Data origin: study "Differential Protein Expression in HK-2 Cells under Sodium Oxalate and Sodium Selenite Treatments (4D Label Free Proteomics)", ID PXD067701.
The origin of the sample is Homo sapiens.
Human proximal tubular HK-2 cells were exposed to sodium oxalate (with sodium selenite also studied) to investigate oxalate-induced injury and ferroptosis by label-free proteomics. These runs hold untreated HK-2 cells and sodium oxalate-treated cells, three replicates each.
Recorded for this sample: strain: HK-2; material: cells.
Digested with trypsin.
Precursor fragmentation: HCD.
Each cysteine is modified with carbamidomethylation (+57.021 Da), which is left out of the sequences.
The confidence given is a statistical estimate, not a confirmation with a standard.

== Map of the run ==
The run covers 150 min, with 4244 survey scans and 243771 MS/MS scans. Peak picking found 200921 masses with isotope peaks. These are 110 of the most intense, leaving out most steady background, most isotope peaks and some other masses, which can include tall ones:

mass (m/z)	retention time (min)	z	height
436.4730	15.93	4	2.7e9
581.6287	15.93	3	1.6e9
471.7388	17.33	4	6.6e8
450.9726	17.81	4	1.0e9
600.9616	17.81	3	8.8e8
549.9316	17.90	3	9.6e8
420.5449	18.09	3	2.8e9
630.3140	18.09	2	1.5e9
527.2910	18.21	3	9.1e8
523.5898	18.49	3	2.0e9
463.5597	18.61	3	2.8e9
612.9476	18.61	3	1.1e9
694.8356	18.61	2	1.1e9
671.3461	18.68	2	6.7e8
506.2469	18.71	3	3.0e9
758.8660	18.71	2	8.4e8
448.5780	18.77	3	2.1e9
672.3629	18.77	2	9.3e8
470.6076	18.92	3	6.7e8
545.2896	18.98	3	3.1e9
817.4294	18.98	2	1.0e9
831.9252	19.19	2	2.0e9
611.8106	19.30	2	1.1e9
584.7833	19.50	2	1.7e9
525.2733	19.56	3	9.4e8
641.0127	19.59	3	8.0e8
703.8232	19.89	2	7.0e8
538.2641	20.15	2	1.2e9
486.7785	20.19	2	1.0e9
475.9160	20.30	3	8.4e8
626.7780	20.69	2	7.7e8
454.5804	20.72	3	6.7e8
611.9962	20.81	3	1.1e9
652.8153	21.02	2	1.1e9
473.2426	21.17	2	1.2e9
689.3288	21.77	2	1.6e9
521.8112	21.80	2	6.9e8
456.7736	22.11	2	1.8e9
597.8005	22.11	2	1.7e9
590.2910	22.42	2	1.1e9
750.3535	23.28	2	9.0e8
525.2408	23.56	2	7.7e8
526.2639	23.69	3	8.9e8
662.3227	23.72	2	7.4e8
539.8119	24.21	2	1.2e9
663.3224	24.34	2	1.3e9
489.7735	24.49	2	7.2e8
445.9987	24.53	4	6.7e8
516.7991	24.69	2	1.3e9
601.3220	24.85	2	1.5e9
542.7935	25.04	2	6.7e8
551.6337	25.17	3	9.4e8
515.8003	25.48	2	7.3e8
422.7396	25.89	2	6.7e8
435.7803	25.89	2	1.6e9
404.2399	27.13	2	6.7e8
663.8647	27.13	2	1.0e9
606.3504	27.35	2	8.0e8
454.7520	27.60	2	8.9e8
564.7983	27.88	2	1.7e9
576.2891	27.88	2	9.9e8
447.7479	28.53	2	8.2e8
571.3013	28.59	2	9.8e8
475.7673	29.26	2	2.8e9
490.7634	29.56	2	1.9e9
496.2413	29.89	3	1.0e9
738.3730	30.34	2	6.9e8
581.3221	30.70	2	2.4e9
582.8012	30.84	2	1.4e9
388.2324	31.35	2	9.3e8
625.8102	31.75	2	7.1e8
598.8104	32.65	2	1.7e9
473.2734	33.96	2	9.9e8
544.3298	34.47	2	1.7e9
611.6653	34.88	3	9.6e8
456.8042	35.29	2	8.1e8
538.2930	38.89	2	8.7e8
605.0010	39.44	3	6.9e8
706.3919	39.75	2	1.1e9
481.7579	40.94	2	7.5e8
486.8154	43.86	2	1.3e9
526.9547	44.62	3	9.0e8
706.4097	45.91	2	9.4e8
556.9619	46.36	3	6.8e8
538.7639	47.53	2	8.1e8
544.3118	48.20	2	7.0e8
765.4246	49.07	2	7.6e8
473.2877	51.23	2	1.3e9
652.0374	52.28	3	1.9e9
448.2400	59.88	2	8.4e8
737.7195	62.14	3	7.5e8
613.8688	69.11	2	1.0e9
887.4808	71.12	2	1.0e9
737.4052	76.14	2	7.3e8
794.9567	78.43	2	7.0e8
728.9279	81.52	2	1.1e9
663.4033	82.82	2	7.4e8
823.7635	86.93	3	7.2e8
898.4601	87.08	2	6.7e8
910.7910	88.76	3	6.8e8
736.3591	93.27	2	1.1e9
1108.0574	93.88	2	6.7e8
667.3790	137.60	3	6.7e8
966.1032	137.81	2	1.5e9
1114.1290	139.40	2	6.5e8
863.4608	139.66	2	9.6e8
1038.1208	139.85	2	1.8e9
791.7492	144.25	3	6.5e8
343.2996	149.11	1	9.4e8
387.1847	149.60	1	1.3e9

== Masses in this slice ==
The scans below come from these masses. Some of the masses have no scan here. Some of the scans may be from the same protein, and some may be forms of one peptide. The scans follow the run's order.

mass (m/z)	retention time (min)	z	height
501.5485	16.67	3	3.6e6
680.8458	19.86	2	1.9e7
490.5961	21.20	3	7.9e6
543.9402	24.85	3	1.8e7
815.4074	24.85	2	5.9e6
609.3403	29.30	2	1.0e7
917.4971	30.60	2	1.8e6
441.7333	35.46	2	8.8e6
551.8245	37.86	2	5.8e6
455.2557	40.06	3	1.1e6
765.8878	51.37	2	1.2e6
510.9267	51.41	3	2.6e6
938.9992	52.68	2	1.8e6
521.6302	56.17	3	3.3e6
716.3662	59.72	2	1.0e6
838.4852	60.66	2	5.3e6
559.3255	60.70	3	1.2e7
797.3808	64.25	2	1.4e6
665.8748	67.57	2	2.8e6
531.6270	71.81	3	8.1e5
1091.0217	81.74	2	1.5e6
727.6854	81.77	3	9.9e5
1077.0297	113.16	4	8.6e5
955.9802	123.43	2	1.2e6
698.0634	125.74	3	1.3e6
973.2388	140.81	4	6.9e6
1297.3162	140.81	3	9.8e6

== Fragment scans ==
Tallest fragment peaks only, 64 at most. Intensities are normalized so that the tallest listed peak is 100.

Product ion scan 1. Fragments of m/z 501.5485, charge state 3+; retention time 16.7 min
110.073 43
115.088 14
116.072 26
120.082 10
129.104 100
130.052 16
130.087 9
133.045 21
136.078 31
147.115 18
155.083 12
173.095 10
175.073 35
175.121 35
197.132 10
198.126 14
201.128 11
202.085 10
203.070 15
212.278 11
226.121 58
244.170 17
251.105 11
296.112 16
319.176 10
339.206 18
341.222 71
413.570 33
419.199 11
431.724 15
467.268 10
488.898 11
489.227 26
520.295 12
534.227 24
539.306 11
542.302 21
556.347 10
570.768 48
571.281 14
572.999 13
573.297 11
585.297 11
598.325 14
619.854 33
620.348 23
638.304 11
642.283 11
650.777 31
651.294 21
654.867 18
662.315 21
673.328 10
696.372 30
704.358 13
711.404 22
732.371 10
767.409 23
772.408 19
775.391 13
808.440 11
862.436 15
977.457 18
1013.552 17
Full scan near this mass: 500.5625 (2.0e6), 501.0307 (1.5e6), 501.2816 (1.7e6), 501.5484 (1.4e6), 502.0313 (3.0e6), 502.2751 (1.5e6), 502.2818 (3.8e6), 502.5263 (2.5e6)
Annotation: immonium C(cam) = 133.045, immonium Y = 136.078, a2 = 175.073, y1 = 175.121, b2 = 203.070, y3 = 419.199, y7^2 = 431.724, y8^2 = 489.227, y4 = 534.227, y9^2 = 570.768, y10^2 = 650.777, y5 = 662.315, y6 = 775.391, y7 = 862.436, y8 = 977.457
Matches:
1) DSCYDSIKDEDR (confidence 0.99)

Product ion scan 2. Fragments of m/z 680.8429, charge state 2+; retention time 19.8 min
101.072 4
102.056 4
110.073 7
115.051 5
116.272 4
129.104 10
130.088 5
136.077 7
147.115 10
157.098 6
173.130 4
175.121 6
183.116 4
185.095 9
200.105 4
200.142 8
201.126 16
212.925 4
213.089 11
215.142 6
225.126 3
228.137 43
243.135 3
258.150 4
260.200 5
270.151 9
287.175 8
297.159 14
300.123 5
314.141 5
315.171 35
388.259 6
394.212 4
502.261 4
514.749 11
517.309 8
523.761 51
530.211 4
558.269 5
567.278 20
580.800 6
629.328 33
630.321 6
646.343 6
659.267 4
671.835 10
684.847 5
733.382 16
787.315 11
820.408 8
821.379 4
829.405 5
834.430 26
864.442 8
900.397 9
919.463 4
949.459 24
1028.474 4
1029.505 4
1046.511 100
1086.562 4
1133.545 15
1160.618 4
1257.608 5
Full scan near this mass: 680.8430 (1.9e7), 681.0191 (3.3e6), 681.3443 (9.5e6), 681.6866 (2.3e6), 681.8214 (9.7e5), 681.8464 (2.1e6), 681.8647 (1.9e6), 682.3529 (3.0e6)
Annotation: immonium Q = 101.072, immonium E = 102.056, b2 = 115.051, y1-H2O = 129.104, y1-NH3 = 130.088, y1 = 147.115, int. SP-CO = 157.098, int. LS-CO = 173.130, int. LS-H2O = 183.116, int. SP = 185.095, a3 = 200.142, int. LS = 201.126, int. PD = 213.089, b3 = 228.137, int. GLS = 258.150, y2 = 260.200, a4 = 287.175, b4-H2O = 297.159, int. SPD = 300.123, int. PDT = 314.141, b4 = 315.171, y3 = 388.259, b5-H2O = 394.212, y9-H2O^2 = 514.749, y4 = 517.309, y9^2 = 523.761, y10-H2O^2 = 558.269, y10^2 = 567.278, y5-NH3 = 629.328, y5 = 646.343, prec-H2O^2 = 671.835, y6 = 733.382, y7 = 834.430, y8 = 949.459, y9 = 1046.511, y10 = 1133.545
Matches:
1) GGLSPDTSEEQIK (confidence 0.99)

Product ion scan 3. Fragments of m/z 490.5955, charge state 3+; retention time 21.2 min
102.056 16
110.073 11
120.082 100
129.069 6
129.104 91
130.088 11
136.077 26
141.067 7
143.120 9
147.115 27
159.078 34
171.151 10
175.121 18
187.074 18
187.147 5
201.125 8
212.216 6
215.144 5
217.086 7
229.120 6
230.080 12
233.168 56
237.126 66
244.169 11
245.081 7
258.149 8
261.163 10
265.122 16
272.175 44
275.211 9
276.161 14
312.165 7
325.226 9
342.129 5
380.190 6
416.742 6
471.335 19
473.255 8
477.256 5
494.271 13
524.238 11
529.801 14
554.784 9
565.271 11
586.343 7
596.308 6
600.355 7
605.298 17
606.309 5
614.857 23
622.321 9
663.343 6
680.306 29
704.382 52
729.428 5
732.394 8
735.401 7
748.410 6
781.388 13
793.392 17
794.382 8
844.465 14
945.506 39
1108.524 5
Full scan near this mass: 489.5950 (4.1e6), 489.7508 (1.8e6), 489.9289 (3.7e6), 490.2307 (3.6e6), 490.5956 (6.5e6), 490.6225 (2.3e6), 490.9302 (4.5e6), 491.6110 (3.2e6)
Annotation: immonium E = 102.056, immonium F = 120.082, y1-H2O = 129.104, y1-NH3 = 130.088, immonium Y = 136.077, y1 = 147.115, a2 = 233.168, b2 = 261.163, y2 = 275.211, int. PVK = 325.226, y4 = 471.335, y8^2 = 473.255, y9^2 = 554.784, y10-H2O^2 = 596.308, y6 = 729.428, y8 = 945.506
Matches:
1) FITYTDEEPVKK (confidence 0.99)

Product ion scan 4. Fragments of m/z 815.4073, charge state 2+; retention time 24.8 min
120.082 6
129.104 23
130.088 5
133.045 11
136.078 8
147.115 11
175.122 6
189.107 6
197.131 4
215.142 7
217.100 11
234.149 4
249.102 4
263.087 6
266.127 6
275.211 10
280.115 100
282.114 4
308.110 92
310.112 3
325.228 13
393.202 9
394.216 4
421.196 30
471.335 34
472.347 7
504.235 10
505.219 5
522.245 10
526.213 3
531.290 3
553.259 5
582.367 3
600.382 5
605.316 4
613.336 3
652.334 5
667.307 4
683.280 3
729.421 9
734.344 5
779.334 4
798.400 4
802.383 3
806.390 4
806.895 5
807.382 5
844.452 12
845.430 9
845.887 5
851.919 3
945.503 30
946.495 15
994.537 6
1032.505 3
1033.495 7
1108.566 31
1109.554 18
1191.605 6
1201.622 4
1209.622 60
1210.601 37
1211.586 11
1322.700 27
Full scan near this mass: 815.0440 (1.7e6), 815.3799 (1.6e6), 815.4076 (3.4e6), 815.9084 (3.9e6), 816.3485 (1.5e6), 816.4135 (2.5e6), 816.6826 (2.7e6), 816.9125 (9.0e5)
Compared with scan 3, this peptide measures about 160.04 Da heavier. Shared peaks include that scan's y1, y2, y4, y6 and y8. Shifted by that mass: scan 3's b2 to 421.196 (b3 here).
Annotation: immonium F = 120.082, y1-H2O = 129.104, y1-NH3 = 130.088, a1 = 133.045, immonium Y = 136.078, y1 = 147.115, int. PV = 197.131, int. IT = 215.142, y2 = 275.211, a2 = 280.115, b2 = 308.110, int. PVK = 325.228, a3 = 393.202, b3 = 421.196, y4 = 471.335, b4-H2O = 504.235, b4 = 522.245, y5-H2O = 582.367, y5 = 600.382, y10^2 = 605.316, y6 = 729.421, prec-NH3^2 = 806.895, y7 = 844.452, y8 = 945.503, y9 = 1108.566, y10-H2O = 1191.605, y10 = 1209.622, y11 = 1322.700
Matches:
1) CFITYTDEEPVKK (confidence 0.99)

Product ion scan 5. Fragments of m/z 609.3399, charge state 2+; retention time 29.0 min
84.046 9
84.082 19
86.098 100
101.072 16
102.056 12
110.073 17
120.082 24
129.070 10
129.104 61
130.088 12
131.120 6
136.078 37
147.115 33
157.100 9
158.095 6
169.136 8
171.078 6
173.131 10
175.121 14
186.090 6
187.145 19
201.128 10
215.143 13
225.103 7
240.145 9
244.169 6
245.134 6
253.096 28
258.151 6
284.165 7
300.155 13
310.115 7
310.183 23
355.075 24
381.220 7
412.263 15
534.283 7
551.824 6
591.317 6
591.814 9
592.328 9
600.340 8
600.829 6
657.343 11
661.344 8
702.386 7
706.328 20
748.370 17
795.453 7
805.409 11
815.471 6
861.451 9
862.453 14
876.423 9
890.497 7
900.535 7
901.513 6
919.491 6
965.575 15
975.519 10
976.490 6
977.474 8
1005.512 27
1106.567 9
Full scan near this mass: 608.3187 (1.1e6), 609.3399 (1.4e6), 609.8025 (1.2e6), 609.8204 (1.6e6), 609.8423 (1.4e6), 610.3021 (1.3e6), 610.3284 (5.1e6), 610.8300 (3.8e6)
Annotation: immonium K-NH3 = 84.082, immonium L/I = 86.098, immonium H = 110.073, y1-H2O = 129.104, y1-NH3 = 130.088, immonium Y = 136.078, y1 = 147.115, a2 = 225.103, b2 = 253.096, b3 = 310.115, y2 = 310.183, y3 = 381.220, y10^2 = 551.824, prec-H2O^2 = 600.340, prec-NH3^2 = 600.829, b9-H2O = 890.497, y9 = 965.575
Matches:
1) DHGLLTTVAYK (confidence 0.99)

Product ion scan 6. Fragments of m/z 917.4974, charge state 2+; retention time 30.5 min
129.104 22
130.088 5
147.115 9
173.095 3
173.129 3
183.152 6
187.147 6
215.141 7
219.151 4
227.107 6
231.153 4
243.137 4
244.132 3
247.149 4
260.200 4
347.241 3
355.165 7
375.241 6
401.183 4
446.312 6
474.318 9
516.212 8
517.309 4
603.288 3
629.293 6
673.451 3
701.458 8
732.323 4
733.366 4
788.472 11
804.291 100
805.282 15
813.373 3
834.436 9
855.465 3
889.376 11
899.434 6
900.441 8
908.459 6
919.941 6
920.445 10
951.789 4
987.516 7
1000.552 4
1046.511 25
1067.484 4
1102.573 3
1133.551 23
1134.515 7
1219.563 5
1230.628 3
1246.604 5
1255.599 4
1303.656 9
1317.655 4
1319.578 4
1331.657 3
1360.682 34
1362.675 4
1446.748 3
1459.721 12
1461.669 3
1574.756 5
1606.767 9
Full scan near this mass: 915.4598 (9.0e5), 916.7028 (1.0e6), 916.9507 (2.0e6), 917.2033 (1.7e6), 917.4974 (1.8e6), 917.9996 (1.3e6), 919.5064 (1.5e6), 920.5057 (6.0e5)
Compared with scan 2, this peptide measures about 473.31 Da heavier. Shared peaks include scan 2's y1, y2, y4, y6, y7, y9 and y10. Shifted by that mass: scan 2's b4 to 788.472 (b8 here).
Annotation: y1-H2O = 129.104, y1-NH3 = 130.088, y1 = 147.115, y2 = 260.200, a3 = 347.241, b3 = 375.241, a4 = 446.312, b4 = 474.318, y4 = 517.309, y6 = 733.366, b8 = 788.472, y7 = 834.436, b10 = 1000.552, y9 = 1046.511, y10 = 1133.551, y11 = 1246.604, y12 = 1303.656, b13 = 1317.655, y13 = 1360.682, b14 = 1446.748, y14 = 1459.721, b15 = 1574.756, y15 = 1606.767
Matches:
1) KVFVGGLSPDTSEEQIK (confidence 0.99)

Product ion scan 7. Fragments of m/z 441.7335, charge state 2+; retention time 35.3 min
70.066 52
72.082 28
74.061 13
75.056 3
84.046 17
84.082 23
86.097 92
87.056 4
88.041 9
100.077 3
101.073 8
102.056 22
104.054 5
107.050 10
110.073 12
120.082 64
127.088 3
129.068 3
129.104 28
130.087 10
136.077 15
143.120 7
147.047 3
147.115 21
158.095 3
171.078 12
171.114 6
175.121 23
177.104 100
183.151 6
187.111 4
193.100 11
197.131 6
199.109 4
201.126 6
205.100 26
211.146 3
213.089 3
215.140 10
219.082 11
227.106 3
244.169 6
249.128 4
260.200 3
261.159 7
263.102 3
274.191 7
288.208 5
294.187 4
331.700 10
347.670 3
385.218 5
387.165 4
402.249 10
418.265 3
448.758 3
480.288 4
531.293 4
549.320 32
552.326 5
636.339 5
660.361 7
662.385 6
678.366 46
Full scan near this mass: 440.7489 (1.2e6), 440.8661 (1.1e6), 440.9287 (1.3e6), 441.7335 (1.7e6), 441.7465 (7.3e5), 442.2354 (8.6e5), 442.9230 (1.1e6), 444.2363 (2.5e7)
Annotation: immonium V = 72.082, immonium E-H2O = 84.046, immonium Q = 101.073, immonium E = 102.056, immonium F = 120.082, y1-NH3 = 158.095, y1 = 175.121, a2 = 177.104, b2 = 205.100, y2 = 274.191, y3 = 402.249, y4 = 549.320, y5 = 678.366
Matches:
1) GFEFQVR (confidence 0.98)

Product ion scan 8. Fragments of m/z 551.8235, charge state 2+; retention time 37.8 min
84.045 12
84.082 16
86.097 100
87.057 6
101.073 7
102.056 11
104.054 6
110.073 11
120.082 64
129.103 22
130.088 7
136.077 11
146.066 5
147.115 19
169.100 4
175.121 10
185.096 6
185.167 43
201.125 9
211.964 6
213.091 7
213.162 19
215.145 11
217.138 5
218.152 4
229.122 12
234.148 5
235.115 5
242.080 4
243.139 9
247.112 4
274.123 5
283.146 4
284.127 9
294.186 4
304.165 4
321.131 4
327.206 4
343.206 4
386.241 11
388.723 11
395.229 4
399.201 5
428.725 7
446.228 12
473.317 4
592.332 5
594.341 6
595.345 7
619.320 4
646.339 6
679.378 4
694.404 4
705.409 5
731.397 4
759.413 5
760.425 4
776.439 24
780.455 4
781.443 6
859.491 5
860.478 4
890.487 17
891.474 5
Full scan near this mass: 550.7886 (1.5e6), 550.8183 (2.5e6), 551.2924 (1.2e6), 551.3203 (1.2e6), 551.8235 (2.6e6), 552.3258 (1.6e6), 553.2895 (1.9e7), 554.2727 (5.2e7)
Annotation: immonium K-NH3 = 84.082, immonium L/I = 86.097, immonium N = 87.057, immonium F = 120.082, y1-H2O = 129.103, y1-NH3 = 130.088, y1 = 147.115, int. PA = 169.100, a2 = 185.167, int. VT = 201.125, b2 = 213.162, y2 = 294.186, b3 = 327.206, y7^2 = 388.723, y3 = 395.229, y6 = 679.378, y7-NH3 = 759.413, y7 = 776.439, y8 = 890.487
Matches:
1) LVNPANVTFK (confidence 0.99)

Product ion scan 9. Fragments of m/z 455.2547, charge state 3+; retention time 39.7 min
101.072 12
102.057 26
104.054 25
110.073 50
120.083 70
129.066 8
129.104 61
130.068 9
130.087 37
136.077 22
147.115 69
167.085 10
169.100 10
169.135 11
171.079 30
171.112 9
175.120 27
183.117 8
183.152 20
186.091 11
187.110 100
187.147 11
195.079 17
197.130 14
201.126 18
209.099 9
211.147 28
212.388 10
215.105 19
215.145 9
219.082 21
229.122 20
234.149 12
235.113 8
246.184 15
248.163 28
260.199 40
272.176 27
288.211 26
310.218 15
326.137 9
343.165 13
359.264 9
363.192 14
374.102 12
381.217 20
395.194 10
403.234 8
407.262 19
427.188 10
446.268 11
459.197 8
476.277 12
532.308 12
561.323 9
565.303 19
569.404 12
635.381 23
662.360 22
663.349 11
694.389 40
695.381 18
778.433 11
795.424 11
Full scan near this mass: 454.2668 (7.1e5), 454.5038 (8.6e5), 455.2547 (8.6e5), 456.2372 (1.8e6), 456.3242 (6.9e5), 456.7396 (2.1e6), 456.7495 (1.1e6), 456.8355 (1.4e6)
Annotation: -
Matches: unassigned

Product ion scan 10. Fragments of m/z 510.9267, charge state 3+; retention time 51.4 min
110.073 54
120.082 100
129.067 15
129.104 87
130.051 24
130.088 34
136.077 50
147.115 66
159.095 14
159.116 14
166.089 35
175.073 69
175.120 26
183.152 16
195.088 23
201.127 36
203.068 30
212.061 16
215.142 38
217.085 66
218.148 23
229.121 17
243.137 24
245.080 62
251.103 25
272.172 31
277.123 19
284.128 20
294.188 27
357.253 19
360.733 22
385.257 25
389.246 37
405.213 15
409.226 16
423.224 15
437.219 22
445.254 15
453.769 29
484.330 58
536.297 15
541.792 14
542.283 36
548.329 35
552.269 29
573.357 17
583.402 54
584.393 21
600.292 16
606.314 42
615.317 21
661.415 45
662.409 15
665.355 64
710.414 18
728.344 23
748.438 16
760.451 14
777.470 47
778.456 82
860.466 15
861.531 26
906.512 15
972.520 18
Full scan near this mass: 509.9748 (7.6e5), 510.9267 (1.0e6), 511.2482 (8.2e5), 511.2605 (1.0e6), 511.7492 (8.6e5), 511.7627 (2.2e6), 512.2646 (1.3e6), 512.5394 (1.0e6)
Annotation: immonium H = 110.073, immonium F = 120.082, y1-H2O = 129.104, y1-NH3 = 130.088, y1 = 147.115, a2 = 175.073, y2-NH3 = 201.127, b2 = 203.068, y2 = 218.148, b3-H2O = 284.128, y9-H2O^2 = 541.792, y9-NH3^2 = 542.283, y5 = 573.357, y10-H2O^2 = 606.314, y10^2 = 615.317, y6 = 710.414, y8 = 972.520
Matches:
1) DSVEQDFHLEIAK (confidence 0.99)

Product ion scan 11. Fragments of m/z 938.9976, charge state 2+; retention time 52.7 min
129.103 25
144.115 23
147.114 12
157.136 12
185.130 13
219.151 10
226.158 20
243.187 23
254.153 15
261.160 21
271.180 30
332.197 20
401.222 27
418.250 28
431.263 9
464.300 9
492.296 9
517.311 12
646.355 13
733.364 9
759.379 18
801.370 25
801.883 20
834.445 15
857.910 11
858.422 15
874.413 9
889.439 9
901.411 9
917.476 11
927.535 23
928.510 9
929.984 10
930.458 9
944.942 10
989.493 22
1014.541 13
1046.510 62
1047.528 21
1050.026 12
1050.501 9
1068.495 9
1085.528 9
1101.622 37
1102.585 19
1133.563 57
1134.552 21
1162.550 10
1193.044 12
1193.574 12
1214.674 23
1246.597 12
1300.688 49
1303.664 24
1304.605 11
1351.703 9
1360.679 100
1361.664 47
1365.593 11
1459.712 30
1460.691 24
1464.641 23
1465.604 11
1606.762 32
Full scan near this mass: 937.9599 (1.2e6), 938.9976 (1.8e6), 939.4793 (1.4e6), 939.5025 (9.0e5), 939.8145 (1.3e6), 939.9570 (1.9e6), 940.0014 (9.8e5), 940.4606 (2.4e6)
Compared with scan 6, the neutral mass is about 43.00 Da heavier. Recurring here: scan 6's y1, y6, y9, y11 and y14. Moved by the same mass: scan 6's b3 to 418.250, b4 to 517.311, b13 to 1360.679.
Annotation: y1-H2O = 129.103, a1 = 144.115, y1 = 147.114, b2-NH3 = 254.153, b2 = 271.180, b3-NH3 = 401.222, b3 = 418.250, b4 = 517.311, y6 = 733.364, b9 = 928.510, prec-H2O^2 = 929.984, prec-NH3^2 = 930.458, y9 = 1046.510, y11 = 1246.597, b13 = 1360.679, y14 = 1459.712
Matches:
1) K[+43.0058]VFVGGLSPDTSEEQIK (confidence 0.90)

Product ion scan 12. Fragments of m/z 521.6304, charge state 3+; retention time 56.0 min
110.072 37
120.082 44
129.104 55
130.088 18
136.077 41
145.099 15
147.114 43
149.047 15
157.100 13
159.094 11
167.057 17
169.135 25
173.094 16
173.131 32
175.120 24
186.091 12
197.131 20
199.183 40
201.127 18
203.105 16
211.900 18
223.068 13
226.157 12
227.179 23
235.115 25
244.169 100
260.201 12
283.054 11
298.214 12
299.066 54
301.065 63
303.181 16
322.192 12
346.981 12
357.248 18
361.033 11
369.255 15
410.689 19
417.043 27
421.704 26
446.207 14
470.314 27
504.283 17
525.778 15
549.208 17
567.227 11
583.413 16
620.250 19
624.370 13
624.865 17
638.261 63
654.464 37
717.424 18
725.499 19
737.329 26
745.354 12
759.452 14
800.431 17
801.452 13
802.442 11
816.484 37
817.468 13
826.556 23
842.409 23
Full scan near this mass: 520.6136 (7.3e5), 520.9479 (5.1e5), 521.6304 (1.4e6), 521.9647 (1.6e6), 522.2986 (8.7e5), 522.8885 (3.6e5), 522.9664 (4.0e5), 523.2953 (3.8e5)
Annotation: immonium H = 110.072, y1-H2O = 129.104, y1-NH3 = 130.088, y1 = 147.114, y2-H2O = 226.157, y2 = 244.169, int. ALL = 298.214, y3 = 357.248, int. AALL = 369.255, b8-H2O^2 = 410.689, b9-H2O^2 = 446.207, b5-H2O = 549.208, b5 = 567.227, y5 = 583.413, b6-H2O = 620.250, b6 = 638.261, y6 = 654.464, y14^2 = 717.424, y7 = 725.499, b7 = 737.329, y8 = 826.556
Matches:
1) EGHQDAVTAALLIPK (confidence 0.99)

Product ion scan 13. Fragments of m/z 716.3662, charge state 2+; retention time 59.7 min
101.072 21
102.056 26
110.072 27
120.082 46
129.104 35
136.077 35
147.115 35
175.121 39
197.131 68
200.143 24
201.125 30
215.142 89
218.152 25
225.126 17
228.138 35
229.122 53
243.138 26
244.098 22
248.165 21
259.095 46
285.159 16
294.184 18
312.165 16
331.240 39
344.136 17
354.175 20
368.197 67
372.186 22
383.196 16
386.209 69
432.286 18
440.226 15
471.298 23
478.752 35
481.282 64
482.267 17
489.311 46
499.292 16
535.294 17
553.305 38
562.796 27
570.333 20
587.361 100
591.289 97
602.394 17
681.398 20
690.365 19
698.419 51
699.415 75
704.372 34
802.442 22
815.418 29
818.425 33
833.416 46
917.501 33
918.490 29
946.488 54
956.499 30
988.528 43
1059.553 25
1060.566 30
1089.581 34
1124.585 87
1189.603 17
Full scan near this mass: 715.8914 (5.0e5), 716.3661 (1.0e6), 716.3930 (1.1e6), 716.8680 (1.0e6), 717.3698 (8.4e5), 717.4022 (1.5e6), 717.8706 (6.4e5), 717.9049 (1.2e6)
Annotation: a1 = 102.056, y1-H2O = 129.104, y1 = 147.115, a2 = 215.142, b2-H2O = 225.126, b2 = 243.138, y2 = 248.165, b3-H2O = 354.175, b3 = 372.186, y5 = 591.289, y6 = 704.372, y7-H2O = 815.418, y7 = 833.416, y8 = 946.488, y9 = 1060.566, y10 = 1189.603
Matches:
1) EIENIELPMDTK (confidence 0.99)

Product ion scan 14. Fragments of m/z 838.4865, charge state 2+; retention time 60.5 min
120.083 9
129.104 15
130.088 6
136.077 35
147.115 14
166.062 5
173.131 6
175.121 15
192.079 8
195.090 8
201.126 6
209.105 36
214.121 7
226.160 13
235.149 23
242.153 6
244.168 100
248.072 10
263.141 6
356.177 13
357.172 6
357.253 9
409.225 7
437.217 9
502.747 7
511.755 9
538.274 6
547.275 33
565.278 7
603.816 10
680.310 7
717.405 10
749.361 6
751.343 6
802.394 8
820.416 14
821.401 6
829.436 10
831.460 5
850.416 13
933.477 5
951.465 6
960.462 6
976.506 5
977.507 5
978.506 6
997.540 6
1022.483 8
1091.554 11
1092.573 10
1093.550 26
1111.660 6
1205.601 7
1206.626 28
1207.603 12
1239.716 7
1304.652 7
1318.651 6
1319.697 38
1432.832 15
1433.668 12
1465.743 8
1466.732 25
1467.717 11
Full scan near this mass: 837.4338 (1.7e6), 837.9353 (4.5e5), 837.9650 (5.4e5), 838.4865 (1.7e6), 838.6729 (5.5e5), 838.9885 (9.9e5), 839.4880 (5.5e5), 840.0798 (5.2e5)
Relative to scan 12, this peptide measures about 113.09 Da heavier. Shared peaks include that scan's y1, y2 and y3. Shifted by that mass: that scan's b5 to 680.310 (b6 here), b6 to 751.343 (b7 here), b7 to 850.416 (b8 here).
Annotation: y1-H2O = 129.104, y1-NH3 = 130.088, y1 = 147.115, int. VT-CO = 173.131, int. GH = 195.090, int. VT = 201.126, y2 = 244.168, y3 = 357.253, a4 = 409.225, b4 = 437.217, b10-H2O^2 = 502.747, b10^2 = 511.755, b11-H2O^2 = 538.274, b11^2 = 547.275, b5 = 565.278, b12^2 = 603.816, b6 = 680.310, y14^2 = 717.405, b7 = 751.343, b8 = 850.416, b9 = 951.465, b10 = 1022.483, b11 = 1093.550, b12 = 1206.626, b13 = 1319.697
Matches:
1) IEGHQDAVTAALLIPK (confidence 0.99)

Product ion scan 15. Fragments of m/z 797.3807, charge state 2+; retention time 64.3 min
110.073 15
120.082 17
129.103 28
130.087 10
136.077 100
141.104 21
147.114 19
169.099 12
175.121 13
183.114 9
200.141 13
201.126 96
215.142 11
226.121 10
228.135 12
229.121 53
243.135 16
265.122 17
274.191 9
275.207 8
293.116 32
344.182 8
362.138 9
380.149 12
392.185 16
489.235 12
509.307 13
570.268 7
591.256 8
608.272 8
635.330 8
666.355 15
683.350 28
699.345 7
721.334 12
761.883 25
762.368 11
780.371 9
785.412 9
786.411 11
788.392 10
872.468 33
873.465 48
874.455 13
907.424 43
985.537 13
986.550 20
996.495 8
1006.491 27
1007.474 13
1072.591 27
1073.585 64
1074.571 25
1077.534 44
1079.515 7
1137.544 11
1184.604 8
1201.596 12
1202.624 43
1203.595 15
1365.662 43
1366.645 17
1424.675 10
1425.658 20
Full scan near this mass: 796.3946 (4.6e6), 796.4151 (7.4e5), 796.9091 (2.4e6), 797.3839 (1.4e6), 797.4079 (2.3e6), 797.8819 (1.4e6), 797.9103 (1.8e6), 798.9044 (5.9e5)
Annotation: y1 = 175.121, b7-H2O = 570.268, y6 = 721.334, y7 = 907.424, y8 = 1006.491, y9 = 1077.534
Matches:
1) SSDGGIAVWNMDVSR (confidence 0.85)

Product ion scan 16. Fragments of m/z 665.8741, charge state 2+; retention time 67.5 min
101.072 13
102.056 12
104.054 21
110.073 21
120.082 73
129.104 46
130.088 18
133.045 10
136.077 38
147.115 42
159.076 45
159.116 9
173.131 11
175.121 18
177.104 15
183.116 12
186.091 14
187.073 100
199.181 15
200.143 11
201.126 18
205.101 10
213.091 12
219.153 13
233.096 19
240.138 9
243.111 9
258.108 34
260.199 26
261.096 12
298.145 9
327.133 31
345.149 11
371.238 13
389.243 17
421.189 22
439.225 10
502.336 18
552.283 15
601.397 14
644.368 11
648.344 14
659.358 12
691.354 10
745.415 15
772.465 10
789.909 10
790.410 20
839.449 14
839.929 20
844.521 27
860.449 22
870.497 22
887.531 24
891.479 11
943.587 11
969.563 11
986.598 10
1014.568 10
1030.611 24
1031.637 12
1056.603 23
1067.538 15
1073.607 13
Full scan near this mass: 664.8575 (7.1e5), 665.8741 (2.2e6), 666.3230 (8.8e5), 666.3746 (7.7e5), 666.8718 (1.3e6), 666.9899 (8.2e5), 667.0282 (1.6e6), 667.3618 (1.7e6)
Annotation: immonium E = 102.056, y1-H2O = 129.104, y1-NH3 = 130.088, y1 = 147.115, a2 = 159.076, b2 = 187.073, b3 = 258.108, y2 = 260.199, b4-H2O = 327.133, b4 = 345.149, y3-H2O = 371.238, y3 = 389.243, y5 = 601.397, y7-NH3 = 870.497, y7 = 887.531, y8-NH3 = 969.563, y8 = 986.598, y9-NH3 = 1056.603
Matches:
1) DAASVDK[+43.0058]VLELK (confidence 0.90)

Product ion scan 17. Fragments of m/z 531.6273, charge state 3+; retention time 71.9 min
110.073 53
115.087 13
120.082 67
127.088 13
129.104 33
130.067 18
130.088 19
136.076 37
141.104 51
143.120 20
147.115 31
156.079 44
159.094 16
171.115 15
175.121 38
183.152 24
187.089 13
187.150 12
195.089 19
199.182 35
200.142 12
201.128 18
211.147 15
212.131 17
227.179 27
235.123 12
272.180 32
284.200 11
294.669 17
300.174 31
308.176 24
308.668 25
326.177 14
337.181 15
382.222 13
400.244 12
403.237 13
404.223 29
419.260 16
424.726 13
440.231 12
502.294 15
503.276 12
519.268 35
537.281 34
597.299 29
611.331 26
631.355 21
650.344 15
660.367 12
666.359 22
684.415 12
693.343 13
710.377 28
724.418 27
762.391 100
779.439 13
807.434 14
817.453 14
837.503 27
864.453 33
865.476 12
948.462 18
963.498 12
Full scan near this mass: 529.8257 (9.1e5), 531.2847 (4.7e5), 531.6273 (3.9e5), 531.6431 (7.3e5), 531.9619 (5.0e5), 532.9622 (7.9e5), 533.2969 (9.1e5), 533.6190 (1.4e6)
Annotation: immonium H = 110.073, immonium F = 120.082, y1-H2O = 129.104, y1-NH3 = 130.088, y1 = 147.115, y3-H2O^2 = 159.094, int. HGI = 308.176, b6^2 = 308.668, int. PLD = 326.177, y7^2 = 404.223, b5 = 519.268, y5 = 597.299, y6-NH3 = 693.343, y6 = 710.377, y7 = 807.434, y8 = 864.453, b9-H2O = 865.476
Matches:
1) NPHGIPLGPLDFSTK (confidence 0.99)

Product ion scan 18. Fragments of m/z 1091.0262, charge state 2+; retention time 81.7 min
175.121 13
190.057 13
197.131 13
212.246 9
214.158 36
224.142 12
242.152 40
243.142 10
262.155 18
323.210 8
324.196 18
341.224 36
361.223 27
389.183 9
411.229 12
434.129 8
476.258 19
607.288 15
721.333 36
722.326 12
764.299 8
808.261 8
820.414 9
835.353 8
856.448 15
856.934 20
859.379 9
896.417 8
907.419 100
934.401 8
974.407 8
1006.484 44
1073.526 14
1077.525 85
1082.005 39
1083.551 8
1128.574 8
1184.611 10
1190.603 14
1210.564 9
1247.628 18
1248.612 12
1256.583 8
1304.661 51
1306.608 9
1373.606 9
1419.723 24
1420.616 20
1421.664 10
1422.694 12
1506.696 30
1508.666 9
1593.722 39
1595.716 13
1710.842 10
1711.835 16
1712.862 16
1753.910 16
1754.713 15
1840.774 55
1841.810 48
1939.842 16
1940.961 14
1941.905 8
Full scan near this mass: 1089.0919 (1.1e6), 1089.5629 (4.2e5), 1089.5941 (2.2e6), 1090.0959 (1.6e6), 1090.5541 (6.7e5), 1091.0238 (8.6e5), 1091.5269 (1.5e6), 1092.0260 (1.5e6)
Against scan 15, the neutral mass is about 587.29 Da heavier. The peaks in common include that scan's y1, y6, y7, y8 and y9.
Annotation: y1 = 175.121, a2 = 214.158, b2-H2O = 224.142, b2 = 242.152, y2 = 262.155, b3-H2O = 323.210, b3-NH3 = 324.196, b3 = 341.224, y3 = 361.223, b4-NH3 = 411.229, y4 = 476.258, y5 = 607.288, y6 = 721.333, b8-H2O = 859.379, y7 = 907.419, b9 = 934.401, b10-NH3 = 974.407, y8 = 1006.484, y9 = 1077.525, prec-H2O^2 = 1082.005, y10 = 1190.603, y11 = 1247.628, b13-H2O = 1256.583, y12 = 1304.661, y14 = 1506.696, y15 = 1593.722, y17 = 1840.774, y18 = 1939.842
Matches:
1) QLVSCSSDGGIAVWNMDVSR (confidence 0.99)

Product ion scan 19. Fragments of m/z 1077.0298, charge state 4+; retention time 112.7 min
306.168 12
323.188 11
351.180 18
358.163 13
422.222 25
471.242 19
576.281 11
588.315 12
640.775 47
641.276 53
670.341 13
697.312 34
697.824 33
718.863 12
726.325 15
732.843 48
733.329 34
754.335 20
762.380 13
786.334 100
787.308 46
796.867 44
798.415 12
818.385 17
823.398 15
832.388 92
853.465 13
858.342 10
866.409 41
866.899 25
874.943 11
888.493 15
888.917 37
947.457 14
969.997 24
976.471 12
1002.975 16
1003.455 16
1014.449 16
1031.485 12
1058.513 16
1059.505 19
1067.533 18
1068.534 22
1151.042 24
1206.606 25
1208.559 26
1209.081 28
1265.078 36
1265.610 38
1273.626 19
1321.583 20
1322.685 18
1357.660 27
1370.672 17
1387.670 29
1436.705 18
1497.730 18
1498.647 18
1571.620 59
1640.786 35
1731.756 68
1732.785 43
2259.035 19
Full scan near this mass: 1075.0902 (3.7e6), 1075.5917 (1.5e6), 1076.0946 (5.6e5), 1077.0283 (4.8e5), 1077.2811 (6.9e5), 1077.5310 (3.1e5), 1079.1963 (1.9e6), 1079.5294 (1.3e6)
Annotation: b4 = 351.180, int. DEL = 358.163, b5 = 422.222, y5 = 588.315, b12^2 = 640.775, b12^2 isotope = 641.276, b13^2 = 697.312, b15^2 = 796.867, b16^2 = 832.388, y7 = 866.409, b17^2 = 888.917, b19^2 = 1002.975, b20^2 = 1031.485, y21^2 = 1151.042, y22^2 = 1208.559, y15 = 1731.756
Matches:
1) AAAHAFESNDHELAQAIIDGANITLPHGALTECYDELGNR (confidence 0.90)

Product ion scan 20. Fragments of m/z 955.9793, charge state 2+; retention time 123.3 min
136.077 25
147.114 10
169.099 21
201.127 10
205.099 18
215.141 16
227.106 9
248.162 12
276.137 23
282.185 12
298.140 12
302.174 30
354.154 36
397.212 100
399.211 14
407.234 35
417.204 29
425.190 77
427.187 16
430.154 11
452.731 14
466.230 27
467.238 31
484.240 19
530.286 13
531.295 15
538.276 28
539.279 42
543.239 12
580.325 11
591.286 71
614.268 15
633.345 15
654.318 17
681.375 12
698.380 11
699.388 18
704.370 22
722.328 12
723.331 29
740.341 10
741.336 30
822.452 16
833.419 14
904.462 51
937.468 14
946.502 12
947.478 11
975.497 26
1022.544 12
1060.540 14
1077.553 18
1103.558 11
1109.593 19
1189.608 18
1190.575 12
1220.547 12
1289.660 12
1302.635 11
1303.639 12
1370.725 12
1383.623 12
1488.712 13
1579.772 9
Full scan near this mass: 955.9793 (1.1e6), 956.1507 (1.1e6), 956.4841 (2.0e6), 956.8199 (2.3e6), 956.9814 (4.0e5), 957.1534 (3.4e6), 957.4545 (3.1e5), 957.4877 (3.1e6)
Against scan 13, the neutral mass is about 479.23 Da heavier. Shared peaks include that scan's y1, y2, y5, y6, y7, y8 and y10.
Annotation: y1 = 147.114, b2 = 205.099, y2 = 248.162, b3 = 276.137, y5 = 591.286, y6 = 704.370, y7 = 833.419, y8 = 946.502, y9 = 1060.540, y10 = 1189.608, b12-H2O = 1302.635, b12-NH3 = 1303.639, y13 = 1488.712
Matches:
1) FGAFGEIENIELPMDTK (confidence 0.99)

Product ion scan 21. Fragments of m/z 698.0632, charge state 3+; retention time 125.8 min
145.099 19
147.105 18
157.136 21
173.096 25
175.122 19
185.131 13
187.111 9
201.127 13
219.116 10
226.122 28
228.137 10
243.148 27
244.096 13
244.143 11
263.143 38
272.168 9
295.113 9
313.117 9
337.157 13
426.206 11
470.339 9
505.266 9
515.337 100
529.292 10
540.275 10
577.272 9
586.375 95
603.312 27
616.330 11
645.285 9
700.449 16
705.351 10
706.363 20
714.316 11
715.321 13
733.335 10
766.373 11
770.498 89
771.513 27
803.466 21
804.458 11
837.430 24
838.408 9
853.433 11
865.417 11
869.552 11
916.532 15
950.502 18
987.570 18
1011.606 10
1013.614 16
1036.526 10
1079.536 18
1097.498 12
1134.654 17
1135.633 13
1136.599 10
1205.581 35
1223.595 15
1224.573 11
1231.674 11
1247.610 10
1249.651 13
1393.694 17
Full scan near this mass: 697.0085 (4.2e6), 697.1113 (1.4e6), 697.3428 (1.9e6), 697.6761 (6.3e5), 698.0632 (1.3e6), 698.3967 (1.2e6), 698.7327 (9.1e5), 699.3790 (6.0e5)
Annotation: y1 = 175.122, b2-H2O = 226.122, int. GAV = 228.137, int. VYY = 426.206, y5 = 515.337, b9^2 = 540.275, y6 = 586.375, b5 = 603.312, b6 = 766.373, y8 = 770.498, b7 = 837.430, b17^2 = 853.433, y9 = 869.552, b8 = 950.502, y11 = 1013.614, b9 = 1079.536, b11-H2O = 1205.581, b11 = 1223.595, b13 = 1393.694
Matches:
1) DKPVYYALEGSVAIAGAVIR (confidence 0.99)

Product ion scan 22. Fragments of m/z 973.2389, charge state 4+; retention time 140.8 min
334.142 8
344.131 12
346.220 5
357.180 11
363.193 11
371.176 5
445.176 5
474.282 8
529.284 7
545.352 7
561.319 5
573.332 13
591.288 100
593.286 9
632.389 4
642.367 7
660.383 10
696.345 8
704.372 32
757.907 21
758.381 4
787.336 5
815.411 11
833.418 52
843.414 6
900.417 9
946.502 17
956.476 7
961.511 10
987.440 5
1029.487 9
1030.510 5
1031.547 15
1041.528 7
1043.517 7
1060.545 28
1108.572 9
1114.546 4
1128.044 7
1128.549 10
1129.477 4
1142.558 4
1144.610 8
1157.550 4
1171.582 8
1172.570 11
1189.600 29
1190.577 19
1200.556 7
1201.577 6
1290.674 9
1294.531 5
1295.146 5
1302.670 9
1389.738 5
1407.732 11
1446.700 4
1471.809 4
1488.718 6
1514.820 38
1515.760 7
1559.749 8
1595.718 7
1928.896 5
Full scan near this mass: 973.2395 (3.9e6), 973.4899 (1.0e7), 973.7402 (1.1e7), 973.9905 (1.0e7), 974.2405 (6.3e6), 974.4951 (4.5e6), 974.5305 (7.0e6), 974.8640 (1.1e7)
Against scan 20, the neutral mass is about 1978.98 Da heavier. Shared peaks include scan 20's y5, y6, y7, y8, y10 and y13.
Annotation: int. FGE = 334.142, int. PMD = 344.131, b3 = 346.220, int. IEN = 357.180, y3 = 363.193, a6 = 545.352, b6 = 573.332, y5 = 591.288, b7-H2O = 642.367, b7 = 660.383, y6 = 704.372, y21^3 = 815.411, y7 = 833.418, y8 = 946.502, y9-NH3 = 1043.517, b11 = 1060.545, b21^2 = 1128.044, b21^2 isotope = 1128.549, y20-NH3^2 = 1157.550, b12-H2O = 1171.582, y10-NH3 = 1172.570, y10 = 1189.600, b22^2 = 1201.577, y11 = 1302.670, b14 = 1446.700, y13 = 1488.718, b15 = 1559.749
Matches:
1) VFVGGLSPDTSEEQIKEYFGAFGEIENIELPMDTK (confidence 0.90)

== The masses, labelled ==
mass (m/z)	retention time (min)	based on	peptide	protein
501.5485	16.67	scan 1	DSCYDSIKDEDR	WDFY1
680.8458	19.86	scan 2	GGLSPDTSEEQIK	HNRNPDL
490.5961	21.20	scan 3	FITYTDEEPVKK	HNRNPDL
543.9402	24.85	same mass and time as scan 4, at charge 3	CFITYTDEEPVKK	HNRNPDL
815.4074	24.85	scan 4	CFITYTDEEPVKK	HNRNPDL
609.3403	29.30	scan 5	DHGLLTTVAYK	GK3 (or a close relative)
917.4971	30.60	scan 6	KVFVGGLSPDTSEEQIK	HNRNPDL
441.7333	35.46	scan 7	GFEFQVR	WDFY1
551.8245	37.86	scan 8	LVNPANVTFK	LYPLA1
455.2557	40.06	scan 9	unknown	-
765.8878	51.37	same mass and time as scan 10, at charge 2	DSVEQDFHLEIAK	TWF2
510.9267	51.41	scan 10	DSVEQDFHLEIAK	TWF2
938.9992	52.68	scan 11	K[+43.0058]VFVGGLSPDTSEEQIK	HNRNPDL
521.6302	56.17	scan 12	EGHQDAVTAALLIPK	WDFY1
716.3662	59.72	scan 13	EIENIELPMDTK	HNRNPDL
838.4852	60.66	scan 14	IEGHQDAVTAALLIPK	WDFY1
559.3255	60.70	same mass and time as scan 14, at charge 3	IEGHQDAVTAALLIPK	WDFY1
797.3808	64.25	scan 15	SSDGGIAVWNMDVSR	WDFY1
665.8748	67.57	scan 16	DAASVDK[+43.0058]VLELK	HNRNPDL
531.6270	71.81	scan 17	NPHGIPLGPLDFSTK	VRK2
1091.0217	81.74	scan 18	QLVSCSSDGGIAVWNMDVSR	WDFY1
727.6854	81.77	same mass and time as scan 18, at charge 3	QLVSCSSDGGIAVWNMDVSR	WDFY1
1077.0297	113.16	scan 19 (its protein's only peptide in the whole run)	AAAHAFESNDHELAQAIIDGANITLPHGALTECYDELGNR	UBTD2 (rests on one peptide)
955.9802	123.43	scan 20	FGAFGEIENIELPMDTK	HNRNPDL
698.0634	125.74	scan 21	DKPVYYALEGSVAIAGAVIR	GK3 (or a close relative)
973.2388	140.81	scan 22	VFVGGLSPDTSEEQIKEYFGAFGEIENIELPMDTK	HNRNPDL
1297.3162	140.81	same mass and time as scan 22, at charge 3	VFVGGLSPDTSEEQIKEYFGAFGEIENIELPMDTK	HNRNPDL

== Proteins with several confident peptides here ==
- Scans 1, 7, 12, 14, 15 and 18: 6 peptides of WD repeat and FYVE domain-containing protein 1 (WDFY1, Q8IWB7). These scans cover residues 20-35, 256-275, 336-342 and 345-356 of its 410 residues.
- Scans 2, 3, 4, 6, 11, 13, 16, 20 and 22: 8 peptides of Heterogeneous nuclear ribonucleoprotein D-like (HNRNPDL, O14979). These scans cover residues 198-209, 234-269 and 277-289 of its 420 residues.
- Scans 5 and 21: 2 peptides of Glycerol kinase 3 (GK3, Q14409). These scans cover residues 297-307 and 311-330 of its 553 residues. Each could also come from a close relative.